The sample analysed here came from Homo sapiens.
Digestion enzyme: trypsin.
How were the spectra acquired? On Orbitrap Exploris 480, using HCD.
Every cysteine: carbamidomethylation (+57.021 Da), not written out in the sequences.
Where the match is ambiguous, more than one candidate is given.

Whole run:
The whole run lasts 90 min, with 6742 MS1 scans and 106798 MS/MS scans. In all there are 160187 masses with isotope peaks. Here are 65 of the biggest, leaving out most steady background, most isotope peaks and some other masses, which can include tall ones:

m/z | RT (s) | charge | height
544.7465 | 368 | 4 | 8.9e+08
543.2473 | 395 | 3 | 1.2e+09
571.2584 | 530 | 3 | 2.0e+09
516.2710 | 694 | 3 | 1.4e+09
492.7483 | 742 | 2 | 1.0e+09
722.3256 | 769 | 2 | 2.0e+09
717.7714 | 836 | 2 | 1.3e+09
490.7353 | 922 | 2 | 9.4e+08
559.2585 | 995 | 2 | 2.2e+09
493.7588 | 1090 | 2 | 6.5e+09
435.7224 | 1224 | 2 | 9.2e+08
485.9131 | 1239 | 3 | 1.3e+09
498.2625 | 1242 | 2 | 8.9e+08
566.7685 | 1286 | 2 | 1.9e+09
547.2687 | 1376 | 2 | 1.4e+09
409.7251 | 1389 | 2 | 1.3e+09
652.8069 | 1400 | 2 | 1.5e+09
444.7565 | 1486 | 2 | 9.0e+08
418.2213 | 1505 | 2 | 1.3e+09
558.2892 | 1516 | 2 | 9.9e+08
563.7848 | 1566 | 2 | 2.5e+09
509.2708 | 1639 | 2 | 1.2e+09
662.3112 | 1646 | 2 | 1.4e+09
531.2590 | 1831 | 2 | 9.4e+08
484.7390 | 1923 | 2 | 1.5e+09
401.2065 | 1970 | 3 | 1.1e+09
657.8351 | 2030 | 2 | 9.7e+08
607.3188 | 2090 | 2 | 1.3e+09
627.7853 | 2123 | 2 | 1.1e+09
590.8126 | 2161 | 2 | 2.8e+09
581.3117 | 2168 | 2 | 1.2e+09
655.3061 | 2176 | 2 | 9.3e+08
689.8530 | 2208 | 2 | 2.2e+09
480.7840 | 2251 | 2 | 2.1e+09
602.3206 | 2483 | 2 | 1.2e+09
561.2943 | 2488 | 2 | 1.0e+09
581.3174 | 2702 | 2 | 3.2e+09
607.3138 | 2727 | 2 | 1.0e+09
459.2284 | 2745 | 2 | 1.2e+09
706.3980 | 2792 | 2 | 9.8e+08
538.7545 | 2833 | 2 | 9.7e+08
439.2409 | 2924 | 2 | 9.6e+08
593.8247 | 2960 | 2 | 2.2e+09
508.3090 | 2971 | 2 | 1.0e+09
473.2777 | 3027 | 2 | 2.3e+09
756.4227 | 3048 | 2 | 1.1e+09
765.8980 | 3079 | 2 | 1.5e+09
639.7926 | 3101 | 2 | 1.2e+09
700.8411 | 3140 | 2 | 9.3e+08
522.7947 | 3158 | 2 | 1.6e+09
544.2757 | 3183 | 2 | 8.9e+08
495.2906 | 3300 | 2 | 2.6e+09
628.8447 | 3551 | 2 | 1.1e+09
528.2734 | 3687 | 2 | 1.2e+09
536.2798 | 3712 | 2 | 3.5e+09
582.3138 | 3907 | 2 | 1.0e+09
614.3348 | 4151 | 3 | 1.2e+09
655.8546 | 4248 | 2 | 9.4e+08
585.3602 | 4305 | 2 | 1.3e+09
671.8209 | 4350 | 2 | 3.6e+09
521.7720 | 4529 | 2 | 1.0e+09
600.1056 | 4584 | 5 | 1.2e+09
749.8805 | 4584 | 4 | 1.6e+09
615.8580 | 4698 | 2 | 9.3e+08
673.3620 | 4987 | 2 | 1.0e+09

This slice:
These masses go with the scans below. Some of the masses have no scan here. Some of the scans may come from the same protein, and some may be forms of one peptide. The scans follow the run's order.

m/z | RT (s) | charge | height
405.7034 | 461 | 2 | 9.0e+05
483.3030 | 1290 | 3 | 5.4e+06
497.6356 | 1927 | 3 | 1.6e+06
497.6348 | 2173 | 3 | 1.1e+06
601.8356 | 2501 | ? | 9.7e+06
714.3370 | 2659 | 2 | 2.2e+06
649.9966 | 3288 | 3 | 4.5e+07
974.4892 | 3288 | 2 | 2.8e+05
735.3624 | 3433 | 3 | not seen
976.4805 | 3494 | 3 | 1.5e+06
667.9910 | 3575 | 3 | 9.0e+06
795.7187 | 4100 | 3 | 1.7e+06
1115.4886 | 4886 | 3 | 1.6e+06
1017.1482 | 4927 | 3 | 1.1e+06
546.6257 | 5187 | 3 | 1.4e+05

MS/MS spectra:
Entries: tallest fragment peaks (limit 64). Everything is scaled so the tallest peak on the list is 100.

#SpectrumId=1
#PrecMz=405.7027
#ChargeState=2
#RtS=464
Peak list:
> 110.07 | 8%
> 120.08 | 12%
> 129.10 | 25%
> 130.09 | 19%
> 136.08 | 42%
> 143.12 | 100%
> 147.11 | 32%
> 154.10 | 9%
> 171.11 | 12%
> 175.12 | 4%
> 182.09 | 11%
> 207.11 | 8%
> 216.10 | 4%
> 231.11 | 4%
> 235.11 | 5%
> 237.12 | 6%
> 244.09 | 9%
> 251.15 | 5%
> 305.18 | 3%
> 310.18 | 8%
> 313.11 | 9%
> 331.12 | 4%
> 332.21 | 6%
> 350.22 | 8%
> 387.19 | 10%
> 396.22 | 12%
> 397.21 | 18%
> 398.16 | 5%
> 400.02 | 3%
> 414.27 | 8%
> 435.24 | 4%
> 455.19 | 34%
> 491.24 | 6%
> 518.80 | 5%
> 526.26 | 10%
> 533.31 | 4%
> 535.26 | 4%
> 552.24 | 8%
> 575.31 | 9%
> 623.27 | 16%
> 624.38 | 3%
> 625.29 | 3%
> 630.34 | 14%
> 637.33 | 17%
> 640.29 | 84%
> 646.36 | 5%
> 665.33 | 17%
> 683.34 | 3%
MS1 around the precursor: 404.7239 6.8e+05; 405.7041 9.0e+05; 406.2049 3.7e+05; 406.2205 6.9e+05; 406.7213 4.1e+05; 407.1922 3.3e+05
Annotated peaks:
* 147.11 = y1 +K
* 310.18 = y2 +Y
* 397.21 = y3 +S
* 526.26 = y4 +E
* 640.29 = y5 +N
* 171.11 = b2 +GI
* 129.10 = y1-H2O
* 130.09 = y1-NH3
* 623.27 = y5-NH3
* 143.12 = a2
* 216.10 = int(NE-CO)
* 244.09 = int(NE)
* 313.11 = int(NES-H2O)
* 331.12 = int(NES)
* 136.08 = immonium Y
Peptide call: GINESYK (high)

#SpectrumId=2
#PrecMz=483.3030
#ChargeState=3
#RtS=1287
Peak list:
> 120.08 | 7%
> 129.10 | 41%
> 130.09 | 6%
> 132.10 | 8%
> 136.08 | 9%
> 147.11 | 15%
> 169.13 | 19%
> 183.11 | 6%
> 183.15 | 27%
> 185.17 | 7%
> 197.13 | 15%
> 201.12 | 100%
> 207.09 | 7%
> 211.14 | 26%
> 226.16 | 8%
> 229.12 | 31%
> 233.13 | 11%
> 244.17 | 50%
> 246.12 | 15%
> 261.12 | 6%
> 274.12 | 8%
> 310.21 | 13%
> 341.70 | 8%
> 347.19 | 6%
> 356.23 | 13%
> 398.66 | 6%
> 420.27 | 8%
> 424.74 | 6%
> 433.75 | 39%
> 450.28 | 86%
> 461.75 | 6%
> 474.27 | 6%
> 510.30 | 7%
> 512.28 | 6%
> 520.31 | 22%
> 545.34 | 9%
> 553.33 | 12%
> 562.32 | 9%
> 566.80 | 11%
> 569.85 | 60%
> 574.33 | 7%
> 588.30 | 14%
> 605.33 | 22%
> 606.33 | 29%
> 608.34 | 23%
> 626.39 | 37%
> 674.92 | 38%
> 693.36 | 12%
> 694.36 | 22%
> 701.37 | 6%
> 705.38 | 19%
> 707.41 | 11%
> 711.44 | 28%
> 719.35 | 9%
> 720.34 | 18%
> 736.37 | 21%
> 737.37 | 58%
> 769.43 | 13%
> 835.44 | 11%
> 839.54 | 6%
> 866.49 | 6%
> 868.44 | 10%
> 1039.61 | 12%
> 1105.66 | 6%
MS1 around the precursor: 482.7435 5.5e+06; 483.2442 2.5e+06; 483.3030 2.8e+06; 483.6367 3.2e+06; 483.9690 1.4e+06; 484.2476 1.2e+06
Annotated peaks:
* 147.11 = y1 +K
* 244.17 = y2 +P
* 711.44 = y6
* 356.23 = y6++
* 839.54 = y7 +K
* 420.27 = y7++
* 1039.61 = y9 +AE
* 520.31 = y9++
* 569.85 = y10++ +V
* 626.39 = y11++ +L
* 674.92 = y12++ +P
* 450.28 = y12+++
* 197.13 = b2 +VP
* 310.21 = b3 +L
* 129.10 = y1-H2O
* 130.09 = y1-NH3
* 226.16 = y2-H2O
* 169.13 = a2
* 510.30 = int(PLVAE)
Peptide call: VPLVAEKPLKEPK (high)

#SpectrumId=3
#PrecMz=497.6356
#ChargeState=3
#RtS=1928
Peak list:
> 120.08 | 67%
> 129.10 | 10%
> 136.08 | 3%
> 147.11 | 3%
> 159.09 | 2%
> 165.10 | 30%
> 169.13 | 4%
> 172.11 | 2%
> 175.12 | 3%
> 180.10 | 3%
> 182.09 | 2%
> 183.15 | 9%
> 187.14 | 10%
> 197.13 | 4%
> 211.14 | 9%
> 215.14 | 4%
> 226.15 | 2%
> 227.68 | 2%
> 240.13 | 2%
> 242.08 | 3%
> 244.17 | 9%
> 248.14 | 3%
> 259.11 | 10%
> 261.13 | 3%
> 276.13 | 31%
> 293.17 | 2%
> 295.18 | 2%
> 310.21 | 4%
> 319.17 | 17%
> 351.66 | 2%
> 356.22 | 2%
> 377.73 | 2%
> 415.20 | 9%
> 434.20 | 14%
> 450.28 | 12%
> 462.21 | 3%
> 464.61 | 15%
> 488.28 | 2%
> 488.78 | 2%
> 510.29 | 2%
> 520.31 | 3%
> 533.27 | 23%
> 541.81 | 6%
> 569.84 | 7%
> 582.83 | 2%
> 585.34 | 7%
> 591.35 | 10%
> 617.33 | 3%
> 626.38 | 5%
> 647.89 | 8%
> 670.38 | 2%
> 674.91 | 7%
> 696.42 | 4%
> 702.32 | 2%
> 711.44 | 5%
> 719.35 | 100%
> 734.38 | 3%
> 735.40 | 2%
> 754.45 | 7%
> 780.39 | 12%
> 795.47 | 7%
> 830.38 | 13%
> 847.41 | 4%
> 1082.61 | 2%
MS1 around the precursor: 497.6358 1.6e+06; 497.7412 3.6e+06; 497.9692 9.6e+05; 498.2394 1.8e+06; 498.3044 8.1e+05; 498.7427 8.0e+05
Annotated peaks:
* 147.11 = y1 +K
* 244.17 = y2 +P
* 754.45 = y6
* 377.73 = y6++
* 1082.61 = y9 +AEK
* 541.81 = y9++
* 591.35 = y10++ +V
* 647.89 = y11++ +L
* 696.42 = y12++ +P
* 464.61 = y12+++
* 197.13 = b2 +VP
* 310.21 = b3 +L
* 129.10 = y1-H2O
* 226.15 = y2-H2O
* 582.83 = y10-NH3++
* 169.13 = a2
Peptide call: VPLVAEKPLK(carb)EPK (very low); alternatively VPLVAEK(carb)PLKEPK (very low)

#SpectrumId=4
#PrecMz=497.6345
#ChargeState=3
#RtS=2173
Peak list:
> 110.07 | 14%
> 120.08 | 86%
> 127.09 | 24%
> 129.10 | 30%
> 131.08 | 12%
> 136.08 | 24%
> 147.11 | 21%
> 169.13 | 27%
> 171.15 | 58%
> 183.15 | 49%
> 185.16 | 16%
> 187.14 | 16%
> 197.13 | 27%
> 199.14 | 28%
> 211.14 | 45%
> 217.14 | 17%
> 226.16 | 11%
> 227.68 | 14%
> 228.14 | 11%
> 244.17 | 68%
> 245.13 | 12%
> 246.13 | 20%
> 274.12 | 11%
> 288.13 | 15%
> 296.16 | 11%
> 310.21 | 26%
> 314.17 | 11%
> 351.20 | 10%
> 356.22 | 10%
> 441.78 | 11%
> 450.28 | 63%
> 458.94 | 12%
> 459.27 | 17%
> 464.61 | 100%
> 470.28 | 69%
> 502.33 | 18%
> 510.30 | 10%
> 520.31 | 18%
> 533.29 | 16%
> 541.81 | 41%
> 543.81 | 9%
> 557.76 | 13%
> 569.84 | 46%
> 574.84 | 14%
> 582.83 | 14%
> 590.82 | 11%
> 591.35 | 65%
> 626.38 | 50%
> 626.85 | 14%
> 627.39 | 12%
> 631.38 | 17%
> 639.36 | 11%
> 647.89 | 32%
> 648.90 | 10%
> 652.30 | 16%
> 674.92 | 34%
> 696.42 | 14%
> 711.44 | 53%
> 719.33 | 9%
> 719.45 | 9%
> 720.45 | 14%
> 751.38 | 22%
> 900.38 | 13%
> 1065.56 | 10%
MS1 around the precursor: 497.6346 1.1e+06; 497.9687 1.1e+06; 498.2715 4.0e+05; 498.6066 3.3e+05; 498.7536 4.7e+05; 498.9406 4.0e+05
Compared with scan 2, the neutral mass is about 42.99 Da heavier. The peaks in common include that scan's b2, b3, y1, y2, y6 and y6++. Moved by the same mass, divided by the ion's charge: that scan's y7++ to 441.78, y9++ to 541.81, y10++ to 591.35, y11++ to 647.89, y12++ to 696.42.
Annotated peaks:
* 147.11 = y1 +K
* 244.17 = y2 +P
* 711.44 = y6
* 356.22 = y6++
* 441.78 = y7++ +K(carb)
* 541.81 = y9++ +AE
* 591.35 = y10++ +V
* 647.89 = y11++ +L
* 696.42 = y12++ +P
* 464.61 = y12+++
* 197.13 = b2 +VP
* 310.21 = b3 +L
* 129.10 = y1-H2O
* 226.16 = y2-H2O
* 582.83 = y10-NH3++
* 169.13 = a2
Peptide call: VPLVAEK(carb)PLKEPK (fairly high)

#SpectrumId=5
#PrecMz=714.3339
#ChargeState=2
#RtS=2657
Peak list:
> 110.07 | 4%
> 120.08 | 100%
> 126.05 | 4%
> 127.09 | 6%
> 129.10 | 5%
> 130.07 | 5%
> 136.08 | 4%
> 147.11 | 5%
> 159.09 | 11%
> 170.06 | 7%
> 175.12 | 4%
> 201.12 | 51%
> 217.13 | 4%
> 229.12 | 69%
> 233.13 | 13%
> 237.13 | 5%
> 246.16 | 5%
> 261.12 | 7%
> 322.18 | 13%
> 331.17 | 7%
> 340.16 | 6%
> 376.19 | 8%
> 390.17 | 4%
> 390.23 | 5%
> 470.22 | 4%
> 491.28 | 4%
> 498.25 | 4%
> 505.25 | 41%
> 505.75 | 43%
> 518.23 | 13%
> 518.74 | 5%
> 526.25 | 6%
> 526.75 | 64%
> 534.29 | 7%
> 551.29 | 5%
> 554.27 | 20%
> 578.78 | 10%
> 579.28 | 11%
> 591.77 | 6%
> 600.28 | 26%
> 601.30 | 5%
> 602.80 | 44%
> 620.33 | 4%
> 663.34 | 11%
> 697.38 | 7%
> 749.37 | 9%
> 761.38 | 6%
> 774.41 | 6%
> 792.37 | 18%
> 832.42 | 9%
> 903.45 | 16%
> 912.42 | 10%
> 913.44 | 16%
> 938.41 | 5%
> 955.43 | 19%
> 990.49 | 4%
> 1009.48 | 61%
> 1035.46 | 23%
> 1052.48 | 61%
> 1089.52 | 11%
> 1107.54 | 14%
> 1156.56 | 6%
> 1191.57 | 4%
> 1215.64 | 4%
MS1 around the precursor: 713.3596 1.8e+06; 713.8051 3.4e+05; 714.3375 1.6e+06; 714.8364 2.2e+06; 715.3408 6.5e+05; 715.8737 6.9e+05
Annotated peaks:
* 147.11 = y1 +K
* 534.29 = y4 +SK(carb)E
* 663.34 = y5 +E
* 792.37 = y6 +E
* 955.43 = y7 +Y
* 1052.48 = y8 +P
* 526.75 = y8++
* 600.28 = y9++ +F
* 229.12 = b2 +DL
* 376.19 = b3 +F
* 129.10 = y1-H2O
* 938.41 = y7-NH3
* 1035.46 = y8-NH3
* 518.23 = y8-NH3++
* 591.77 = y9-NH3++
* 201.12 = a2
* 233.13 = int(PY-CO)
* 261.12 = int(PY)
* 120.08 = immonium F
* 136.08 = immonium Y
Peptide call: DLFPYEESK(carb)EK (fairly high)

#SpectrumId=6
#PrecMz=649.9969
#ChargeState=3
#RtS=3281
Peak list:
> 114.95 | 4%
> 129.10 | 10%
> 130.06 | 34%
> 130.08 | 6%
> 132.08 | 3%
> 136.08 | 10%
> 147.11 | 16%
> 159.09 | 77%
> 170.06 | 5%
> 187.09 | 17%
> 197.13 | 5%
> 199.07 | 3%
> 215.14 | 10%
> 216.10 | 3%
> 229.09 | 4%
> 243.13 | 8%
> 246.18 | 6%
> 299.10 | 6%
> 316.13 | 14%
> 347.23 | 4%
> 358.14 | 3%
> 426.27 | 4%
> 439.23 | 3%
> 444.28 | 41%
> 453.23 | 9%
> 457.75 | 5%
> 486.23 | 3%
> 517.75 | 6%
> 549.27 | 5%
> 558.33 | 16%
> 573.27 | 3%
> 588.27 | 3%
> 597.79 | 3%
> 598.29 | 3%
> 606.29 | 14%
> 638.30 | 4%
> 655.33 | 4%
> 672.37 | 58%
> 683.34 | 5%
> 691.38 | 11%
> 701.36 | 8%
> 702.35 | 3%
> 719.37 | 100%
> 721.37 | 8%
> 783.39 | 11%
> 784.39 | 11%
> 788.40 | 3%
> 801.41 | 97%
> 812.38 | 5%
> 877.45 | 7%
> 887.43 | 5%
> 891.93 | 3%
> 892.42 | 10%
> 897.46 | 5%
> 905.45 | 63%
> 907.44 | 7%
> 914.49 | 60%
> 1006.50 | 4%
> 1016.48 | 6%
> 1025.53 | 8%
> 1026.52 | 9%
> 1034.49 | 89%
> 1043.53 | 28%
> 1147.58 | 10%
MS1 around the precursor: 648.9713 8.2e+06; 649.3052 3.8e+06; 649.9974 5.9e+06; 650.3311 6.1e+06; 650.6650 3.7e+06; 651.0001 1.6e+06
Annotated peaks:
* 147.11 = y1 +K
* 246.18 = y2 +V
* 347.23 = y3 +T
* 444.28 = y4 +P
* 558.33 = y5 +N
* 672.37 = y6 +N
* 801.41 = y7 +E
* 914.49 = y8 +I
* 457.75 = y8++
* 1043.53 = y9 +E
* 549.27 = b5
* 606.29 = b6 +G
* 719.37 = b7 +L
* 905.45 = b8 +W
* 453.23 = b8++
* 1034.49 = b9 +E
* 517.75 = b9++
* 1147.58 = b10 +I
* 129.10 = y1-H2O
* 130.08 = y1-NH3
* 426.27 = y4-H2O
* 783.39 = y7-H2O
* 784.39 = y7-NH3
* 897.46 = y8-NH3
* 1025.53 = y9-H2O
* 588.27 = b6-H2O
* 701.36 = b7-H2O
* 702.35 = b7-NH3
* 887.43 = b8-H2O
* 1016.48 = b9-H2O
* 892.42 = b16-H2O++
* 691.38 = a7
* 877.45 = a8
* 1006.50 = a9
* 215.14 = int(EI-CO)
* 229.09 = int(NN)
* 243.13 = int(EI)
* 316.13 = int(WE)
* 358.14 = int(ENN)
* 486.23 = int(EGLW)
* 159.09 = immonium W
Peptide call: KGFSEGLWEIENNPTVK (high)

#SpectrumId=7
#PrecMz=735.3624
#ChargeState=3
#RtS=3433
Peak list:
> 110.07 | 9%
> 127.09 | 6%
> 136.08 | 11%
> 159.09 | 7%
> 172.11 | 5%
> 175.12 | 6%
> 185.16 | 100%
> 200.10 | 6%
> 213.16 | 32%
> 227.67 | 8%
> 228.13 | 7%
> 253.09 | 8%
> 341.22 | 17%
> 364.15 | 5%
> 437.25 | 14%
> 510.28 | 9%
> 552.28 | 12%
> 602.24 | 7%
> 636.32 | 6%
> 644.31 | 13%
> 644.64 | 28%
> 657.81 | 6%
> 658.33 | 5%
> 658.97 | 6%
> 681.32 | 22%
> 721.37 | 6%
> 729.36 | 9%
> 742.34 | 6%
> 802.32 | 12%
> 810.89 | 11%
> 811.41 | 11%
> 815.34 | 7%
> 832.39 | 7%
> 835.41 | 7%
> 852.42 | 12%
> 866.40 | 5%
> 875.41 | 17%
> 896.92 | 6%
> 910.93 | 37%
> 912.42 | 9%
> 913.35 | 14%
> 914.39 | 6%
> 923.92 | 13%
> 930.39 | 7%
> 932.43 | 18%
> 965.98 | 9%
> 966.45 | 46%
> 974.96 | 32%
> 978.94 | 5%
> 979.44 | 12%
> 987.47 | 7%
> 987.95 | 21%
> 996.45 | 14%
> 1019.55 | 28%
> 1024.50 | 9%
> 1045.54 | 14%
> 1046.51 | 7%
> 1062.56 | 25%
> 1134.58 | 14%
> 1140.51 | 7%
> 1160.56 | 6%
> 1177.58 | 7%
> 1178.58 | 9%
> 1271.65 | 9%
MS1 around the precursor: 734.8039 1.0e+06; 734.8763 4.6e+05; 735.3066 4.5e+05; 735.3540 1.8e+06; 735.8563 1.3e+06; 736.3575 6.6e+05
Annotated peaks: no ion series assigned
Peptide call: no peptide assigned

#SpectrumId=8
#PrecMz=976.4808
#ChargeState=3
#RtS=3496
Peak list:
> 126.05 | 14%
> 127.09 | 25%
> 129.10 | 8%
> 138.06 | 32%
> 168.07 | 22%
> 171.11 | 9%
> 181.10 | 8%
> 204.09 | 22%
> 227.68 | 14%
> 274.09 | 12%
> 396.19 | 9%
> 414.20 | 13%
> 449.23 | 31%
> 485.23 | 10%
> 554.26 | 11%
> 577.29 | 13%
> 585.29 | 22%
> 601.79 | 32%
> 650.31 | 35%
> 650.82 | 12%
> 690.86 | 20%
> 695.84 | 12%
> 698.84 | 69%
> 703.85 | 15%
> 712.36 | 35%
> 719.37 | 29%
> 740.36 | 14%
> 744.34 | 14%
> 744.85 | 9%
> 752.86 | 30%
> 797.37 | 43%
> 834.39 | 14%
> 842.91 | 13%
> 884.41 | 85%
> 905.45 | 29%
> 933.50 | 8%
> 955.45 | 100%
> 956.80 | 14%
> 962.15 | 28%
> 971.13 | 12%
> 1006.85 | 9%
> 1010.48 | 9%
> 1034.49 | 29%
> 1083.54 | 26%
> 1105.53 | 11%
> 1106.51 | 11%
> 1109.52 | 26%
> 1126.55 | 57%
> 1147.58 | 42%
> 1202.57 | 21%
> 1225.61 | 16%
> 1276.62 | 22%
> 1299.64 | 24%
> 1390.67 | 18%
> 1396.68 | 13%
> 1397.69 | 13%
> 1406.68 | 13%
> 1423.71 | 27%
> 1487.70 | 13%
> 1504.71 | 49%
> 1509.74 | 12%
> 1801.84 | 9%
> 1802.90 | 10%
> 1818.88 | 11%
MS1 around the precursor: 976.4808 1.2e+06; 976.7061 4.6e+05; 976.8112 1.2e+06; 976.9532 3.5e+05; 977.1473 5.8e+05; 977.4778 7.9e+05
Compared with scan 6, the neutral mass is about 979.45 Da heavier. Recurring here: scan 6's b7, b8, b9 and b10. Moved by the same mass: that scan's y1 to 1126.55 (y10 here), y2 to 1225.61 (y11 here), y4 to 1423.71 (y13 here).
Annotated peaks:
* 449.23 = y4
* 577.29 = y5 +Q
* 740.36 = y6 +Y
* 797.37 = y7 +G
* 884.41 = y8 +S
* 955.45 = y9 +A
* 1126.55 = y10 +K(carb)
* 1225.61 = y11 +V
* 1423.71 = y13 +PT
* 712.36 = y13++
* 719.37 = b7
* 905.45 = b8 +W
* 1034.49 = b9 +E
* 1147.58 = b10 +I
* 1276.62 = b11 +E
* 1390.67 = b12 +N
* 695.84 = b12++
* 1504.71 = b13 +N
* 752.86 = b13++
* 1801.84 = b16 +PTV
* 129.10 = y1-H2O
* 1109.52 = y10-NH3
* 1406.68 = y13-NH3
* 703.85 = y13-NH3++
* 1487.70 = b13-NH3
* 744.34 = b13-NH3++
* 842.91 = b15-H2O++
* 171.11 = int(GL)
Peptide call: KGFSEGLWEIENNPTVK(carb)ASGYQSSQK (fairly high)

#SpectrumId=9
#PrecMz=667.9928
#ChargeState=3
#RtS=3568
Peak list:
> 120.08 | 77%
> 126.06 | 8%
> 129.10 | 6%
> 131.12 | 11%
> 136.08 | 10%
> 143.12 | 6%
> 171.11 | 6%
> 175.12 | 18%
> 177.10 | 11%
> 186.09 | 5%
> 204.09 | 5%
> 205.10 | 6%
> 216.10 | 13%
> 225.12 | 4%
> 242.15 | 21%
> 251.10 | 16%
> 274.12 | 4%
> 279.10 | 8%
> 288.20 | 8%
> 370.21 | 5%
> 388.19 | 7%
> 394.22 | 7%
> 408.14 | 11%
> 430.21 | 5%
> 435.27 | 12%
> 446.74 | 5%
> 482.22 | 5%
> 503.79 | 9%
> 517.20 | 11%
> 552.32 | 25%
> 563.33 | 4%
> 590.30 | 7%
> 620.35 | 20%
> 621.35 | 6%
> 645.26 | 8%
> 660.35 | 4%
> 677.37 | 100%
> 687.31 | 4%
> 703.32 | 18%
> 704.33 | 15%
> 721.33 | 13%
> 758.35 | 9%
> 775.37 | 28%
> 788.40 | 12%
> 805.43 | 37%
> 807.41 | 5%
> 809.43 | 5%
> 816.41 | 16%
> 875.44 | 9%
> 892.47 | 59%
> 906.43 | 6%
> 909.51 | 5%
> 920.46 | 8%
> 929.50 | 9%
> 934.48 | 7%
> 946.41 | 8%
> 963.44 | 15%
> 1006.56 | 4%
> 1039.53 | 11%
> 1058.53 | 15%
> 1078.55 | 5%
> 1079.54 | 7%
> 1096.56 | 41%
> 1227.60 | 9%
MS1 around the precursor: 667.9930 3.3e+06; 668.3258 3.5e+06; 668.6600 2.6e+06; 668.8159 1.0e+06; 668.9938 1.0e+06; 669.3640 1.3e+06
Annotated peaks:
* 175.12 = y1 +R
* 288.20 = y2 +L
* 435.27 = y3 +F
* 563.33 = y4 +Q
* 620.35 = y5 +G
* 677.37 = y6 +G
* 805.43 = y7 +Q
* 892.47 = y8 +S
* 446.74 = y8++
* 1039.53 = y9 +F
* 1096.56 = y10 +G
* 1227.60 = y11 +M
* 242.15 = b2 +LQ
* 370.21 = b3 +Q
* 590.30 = b5 +GY
* 704.33 = b6 +N
* 775.37 = b7 +A
* 963.44 = b9 +MG
* 660.35 = y6-NH3
* 788.40 = y7-NH3
* 875.44 = y8-NH3
* 1078.55 = y10-H2O
* 225.12 = b2-NH3
* 687.31 = b6-NH3
* 758.35 = b7-NH3
* 946.41 = b9-NH3
* 177.10 = int(GF-CO)
* 186.09 = int(QG)
* 205.10 = int(GF)
* 216.10 = int(SQ)
* 120.08 = immonium F
* 136.08 = immonium Y
Peptide call: LQQGYNAMGFSQGGQFLR (high)

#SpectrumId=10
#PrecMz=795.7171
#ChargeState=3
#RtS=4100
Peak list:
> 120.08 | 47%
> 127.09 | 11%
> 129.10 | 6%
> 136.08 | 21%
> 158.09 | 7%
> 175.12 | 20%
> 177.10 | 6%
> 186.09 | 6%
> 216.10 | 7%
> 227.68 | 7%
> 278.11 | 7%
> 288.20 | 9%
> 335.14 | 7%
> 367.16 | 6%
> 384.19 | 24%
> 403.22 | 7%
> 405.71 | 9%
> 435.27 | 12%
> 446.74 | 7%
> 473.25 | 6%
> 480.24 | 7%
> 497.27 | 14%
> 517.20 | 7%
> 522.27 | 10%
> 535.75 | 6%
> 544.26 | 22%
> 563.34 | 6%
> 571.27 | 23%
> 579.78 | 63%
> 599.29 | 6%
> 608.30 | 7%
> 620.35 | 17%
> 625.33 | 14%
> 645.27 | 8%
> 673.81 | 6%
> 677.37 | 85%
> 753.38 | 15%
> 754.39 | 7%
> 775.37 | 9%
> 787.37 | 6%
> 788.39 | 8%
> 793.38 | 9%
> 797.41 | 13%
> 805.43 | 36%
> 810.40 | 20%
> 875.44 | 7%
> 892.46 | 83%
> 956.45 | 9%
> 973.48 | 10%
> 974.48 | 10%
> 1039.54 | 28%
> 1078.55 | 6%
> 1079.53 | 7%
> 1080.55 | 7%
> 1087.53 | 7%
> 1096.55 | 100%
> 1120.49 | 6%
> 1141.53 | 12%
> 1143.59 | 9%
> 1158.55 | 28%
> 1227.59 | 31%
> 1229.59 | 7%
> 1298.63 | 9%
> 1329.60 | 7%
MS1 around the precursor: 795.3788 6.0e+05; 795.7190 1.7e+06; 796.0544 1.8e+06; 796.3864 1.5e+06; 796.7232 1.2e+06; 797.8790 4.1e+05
Against scan 9, this peptide measures about 383.17 Da heavier. Shared peaks include that scan's y5, y6, y7, y8, y8++, y9, y10 and y11. Shifted by that mass: scan 9's b2 to 625.33 (b5 here), b3 to 753.38 (b6 here), b5 to 973.48 (b8 here), b6 to 1087.53 (b9 here), b7 to 1158.55 (b10 here).
Annotated peaks:
* 175.12 = y1 +R
* 288.20 = y2 +L
* 435.27 = y3 +F
* 563.34 = y4 +Q
* 620.35 = y5 +G
* 677.37 = y6 +G
* 805.43 = y7 +Q
* 403.22 = y7++
* 892.46 = y8 +S
* 446.74 = y8++
* 1039.54 = y9 +F
* 1096.55 = y10 +G
* 1227.59 = y11 +M
* 1298.63 = y12 +A
* 384.19 = b3 +(carb)-DPK
* 497.27 = b4 +L
* 625.33 = b5 +Q
* 753.38 = b6 +Q
* 810.40 = b7 +G
* 405.71 = b7++
* 973.48 = b8 +Y
* 1087.53 = b9 +N
* 544.26 = b9++
* 1158.55 = b10 +A
* 579.78 = b10++
* 673.81 = b12++ +MG
* 158.09 = y1-NH3
* 788.39 = y7-NH3
* 875.44 = y8-NH3
* 1078.55 = y10-H2O
* 1079.53 = y10-NH3
* 367.16 = b3-NH3
* 480.24 = b4-NH3
* 608.30 = b5-NH3
* 793.38 = b7-NH3
* 956.45 = b8-NH3
* 535.75 = b9-NH3++
* 1141.53 = b10-NH3
* 571.27 = b10-NH3++
* 1329.60 = b12-NH3
* 186.09 = int(QG)
* 216.10 = int(SQ)
* 278.11 = int(YN)
* 335.14 = int(GYN)
* 120.08 = immonium F
* 136.08 = immonium Y
* 974.48 = b8 M+1
Peptide call: (carb)-DPKLQQGYNAMGFSQGGQFLR (medium); alternatively DPK(carb)LQQGYNAMGFSQGGQFLR (very low)

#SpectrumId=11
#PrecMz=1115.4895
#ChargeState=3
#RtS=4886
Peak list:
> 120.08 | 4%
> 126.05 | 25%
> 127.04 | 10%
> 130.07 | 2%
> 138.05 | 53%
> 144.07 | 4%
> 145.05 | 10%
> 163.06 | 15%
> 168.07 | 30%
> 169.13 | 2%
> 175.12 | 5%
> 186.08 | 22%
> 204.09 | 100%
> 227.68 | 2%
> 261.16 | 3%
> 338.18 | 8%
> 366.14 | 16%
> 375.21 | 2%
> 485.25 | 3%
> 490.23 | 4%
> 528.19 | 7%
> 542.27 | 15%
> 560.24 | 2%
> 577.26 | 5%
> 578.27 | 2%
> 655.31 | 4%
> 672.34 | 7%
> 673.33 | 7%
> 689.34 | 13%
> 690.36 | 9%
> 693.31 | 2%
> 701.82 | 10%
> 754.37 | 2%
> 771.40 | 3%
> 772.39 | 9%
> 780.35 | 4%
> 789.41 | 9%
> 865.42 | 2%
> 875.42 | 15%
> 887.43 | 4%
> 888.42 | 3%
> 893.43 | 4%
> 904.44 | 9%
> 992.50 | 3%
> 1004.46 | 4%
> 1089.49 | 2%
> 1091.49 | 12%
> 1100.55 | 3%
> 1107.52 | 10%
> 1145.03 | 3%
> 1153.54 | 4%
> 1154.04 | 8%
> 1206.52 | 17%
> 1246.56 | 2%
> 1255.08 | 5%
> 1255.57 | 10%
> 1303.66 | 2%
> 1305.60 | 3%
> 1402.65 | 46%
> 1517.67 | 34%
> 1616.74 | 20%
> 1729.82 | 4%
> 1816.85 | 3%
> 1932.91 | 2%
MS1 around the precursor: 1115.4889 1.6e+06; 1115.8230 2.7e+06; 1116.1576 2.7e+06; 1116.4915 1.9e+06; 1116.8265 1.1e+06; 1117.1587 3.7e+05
Annotated peaks:
* 175.12 = y1 +R
* 338.18 = y2 +Y
* 485.25 = y3 +F
* 542.27 = y4 +G
* 689.34 = y5 +F
* 875.42 = y6 +W
* 1004.46 = y7 +E
* 1091.49 = y8 +S
* 1206.52 = y9 +D
* 1305.60 = y10 +V
* 1402.65 = y11 +P
* 701.82 = y11++
* 1517.67 = y12 +D
* 1616.74 = y13 +V
* 1729.82 = y14 +I
* 865.42 = y14++
* 1816.85 = y15 +S
* 261.16 = b2 +FL
* 375.21 = b3 +N
* 490.23 = b4 +D
* 577.26 = b5 +S
* 690.36 = b6 +I
* 789.41 = b7 +V
* 904.44 = b8 +D
* 1100.55 = b10 +PV
* 693.31 = y11-NH3++
* 560.24 = b5-NH3
* 672.34 = b6-H2O
* 673.33 = b6-NH3
* 771.40 = b7-H2O
* 772.39 = b7-NH3
* 887.43 = b8-NH3
* 138.05 = HexNAc fragment oxonium
* 144.07 = HexNAc fragment oxonium
* 168.07 = HexNAc-2H2O oxonium
* 186.08 = HexNAc-H2O oxonium
* 204.09 = HexNAc oxonium
* 366.14 = HexHexNAc oxonium
* 528.19 = Hex2HexNAc oxonium
* 1153.54 = Y0++
* 1255.08 = Y1++
* 120.08 = immonium F
* 1154.04 = Y0++ M+1
* 1255.57 = Y1++ M+1
Peptide call: FLNDSIVDPVDSEWFGFYR, glycosylated (about 1038 Da of glycan, composition uncertain) (fairly high)

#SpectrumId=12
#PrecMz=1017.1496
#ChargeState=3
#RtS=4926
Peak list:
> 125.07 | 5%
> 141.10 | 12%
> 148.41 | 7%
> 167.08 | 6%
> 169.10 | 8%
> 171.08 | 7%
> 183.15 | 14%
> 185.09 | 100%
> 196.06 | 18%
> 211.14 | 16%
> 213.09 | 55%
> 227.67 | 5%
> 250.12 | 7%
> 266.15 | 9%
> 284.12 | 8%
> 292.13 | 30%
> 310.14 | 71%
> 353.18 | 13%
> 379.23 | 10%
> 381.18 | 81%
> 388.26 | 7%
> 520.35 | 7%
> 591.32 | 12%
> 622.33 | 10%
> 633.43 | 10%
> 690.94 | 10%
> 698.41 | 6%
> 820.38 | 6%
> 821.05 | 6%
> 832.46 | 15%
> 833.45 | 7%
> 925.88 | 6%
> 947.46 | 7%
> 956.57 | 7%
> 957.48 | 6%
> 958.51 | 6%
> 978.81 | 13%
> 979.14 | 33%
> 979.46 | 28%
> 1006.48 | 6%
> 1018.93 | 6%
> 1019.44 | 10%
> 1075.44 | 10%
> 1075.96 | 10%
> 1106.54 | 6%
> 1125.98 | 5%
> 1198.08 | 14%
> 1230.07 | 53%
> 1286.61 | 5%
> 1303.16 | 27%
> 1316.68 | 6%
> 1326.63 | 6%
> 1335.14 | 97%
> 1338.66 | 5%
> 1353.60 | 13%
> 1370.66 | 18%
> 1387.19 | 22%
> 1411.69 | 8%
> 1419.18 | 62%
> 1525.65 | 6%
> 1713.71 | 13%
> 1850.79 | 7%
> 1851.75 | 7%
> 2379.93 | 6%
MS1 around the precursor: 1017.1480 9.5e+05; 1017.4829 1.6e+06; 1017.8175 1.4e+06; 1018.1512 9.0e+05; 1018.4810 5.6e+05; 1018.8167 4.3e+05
Annotated peaks:
* 388.26 = y4
* 622.33 = y6 +SM(ox)
* 832.46 = y8 +PL
* 1106.54 = y10 +CN
* 1353.60 = y12 +SC
* 1525.65 = y14 +GD
* 1713.71 = y16 +GM
* 1850.79 = y17 +H
* 925.88 = y17++
* 1018.93 = y18++ +W
* 1230.07 = y22++
* 1286.61 = y23++ +L
* 1335.14 = y24++ +P
* 1370.66 = y25++ +A
* 1419.18 = y26++ +P
* 978.81 = y27+++ +P
* 213.09 = b2 +DP
* 310.14 = b3 +P
* 381.18 = b4 +A
* 591.32 = b6 +PL
* 1198.08 = y22-CH4SO++
* 1326.63 = y24-NH3++
* 1338.66 = y25-CH4SO++
* 1387.19 = y26-CH4SO++
* 292.13 = b3-H2O
* 185.09 = a2
* 353.18 = a4
* 141.10 = int(PA-CO)
* 169.10 = int(PA)
* 183.15 = int(PL-CO)
* 211.14 = int(PL)
* 266.15 = int(PPA)
* 379.23 = int(PAPL)
* 520.35 = int(PLPLV)
* 1019.44 = y18++ M+1
Peptide call: DPPAPLPLVIWHGMGDSCCNPLSM(ox)GAIK (fairly high)

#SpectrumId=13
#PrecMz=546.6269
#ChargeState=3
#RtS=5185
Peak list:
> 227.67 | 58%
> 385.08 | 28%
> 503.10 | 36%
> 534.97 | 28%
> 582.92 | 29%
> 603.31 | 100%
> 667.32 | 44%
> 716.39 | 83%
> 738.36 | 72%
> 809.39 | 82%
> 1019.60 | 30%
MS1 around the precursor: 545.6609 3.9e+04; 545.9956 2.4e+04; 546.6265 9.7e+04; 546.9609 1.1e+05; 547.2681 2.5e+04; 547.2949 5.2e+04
Annotated peaks:
* 603.31 = y5
* 716.39 = y6 +L
* 667.32 = b6
* 738.36 = b7 +A
* 809.39 = b8 +A
Peptide call: (pyro)-QLHSAFAALLEDALR (fairly high)

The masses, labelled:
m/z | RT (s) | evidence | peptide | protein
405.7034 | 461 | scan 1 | GINESYK | PPT1
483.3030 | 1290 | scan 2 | VPLVAEKPLKEPK | GARS1
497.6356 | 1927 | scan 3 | VPLVAEKPLK(carb)EPK (only a guess) | GARS1, if the peptide is right
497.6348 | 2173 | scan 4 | VPLVAEK(carb)PLKEPK | GARS1
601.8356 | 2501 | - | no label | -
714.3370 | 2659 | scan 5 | DLFPYEESK(carb)EK | HDGF
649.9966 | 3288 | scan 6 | KGFSEGLWEIENNPTVK | HDGF
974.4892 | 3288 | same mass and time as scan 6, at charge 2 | KGFSEGLWEIENNPTVK | HDGF
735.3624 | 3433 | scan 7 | no label | -
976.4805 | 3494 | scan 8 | KGFSEGLWEIENNPTVK(carb)ASGYQSSQK | HDGF
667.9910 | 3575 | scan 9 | LQQGYNAMGFSQGGQFLR | PPT1
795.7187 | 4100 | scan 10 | (carb)-DPKLQQGYNAMGFSQGGQFLR (site uncertain) | PPT1
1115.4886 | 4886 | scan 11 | FLNDSIVDPVDSEWFGFYR, glycosylated (about 1038 Da of glycan, composition uncertain) | PPT1
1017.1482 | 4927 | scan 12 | DPPAPLPLVIWHGMGDSCCNPLSM(ox)GAIK | PPT1
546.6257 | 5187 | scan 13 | (pyro)-QLHSAFAALLEDALR | MMRN2

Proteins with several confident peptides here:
- Scans 1, 9, 10, 11 and 12: 5 peptides of Palmitoyl-protein thioesterase 1 (PPT1, P50897). These scans cover residues 28-55, 102-122, 210-216 and 230-248 of its 306 residues.
- Scans 5, 6 and 8: 3 peptides of Hepatoma-derived growth factor (HDGF, P51858). These scans cover residues 62-72 and 80-105 of its 240 residues.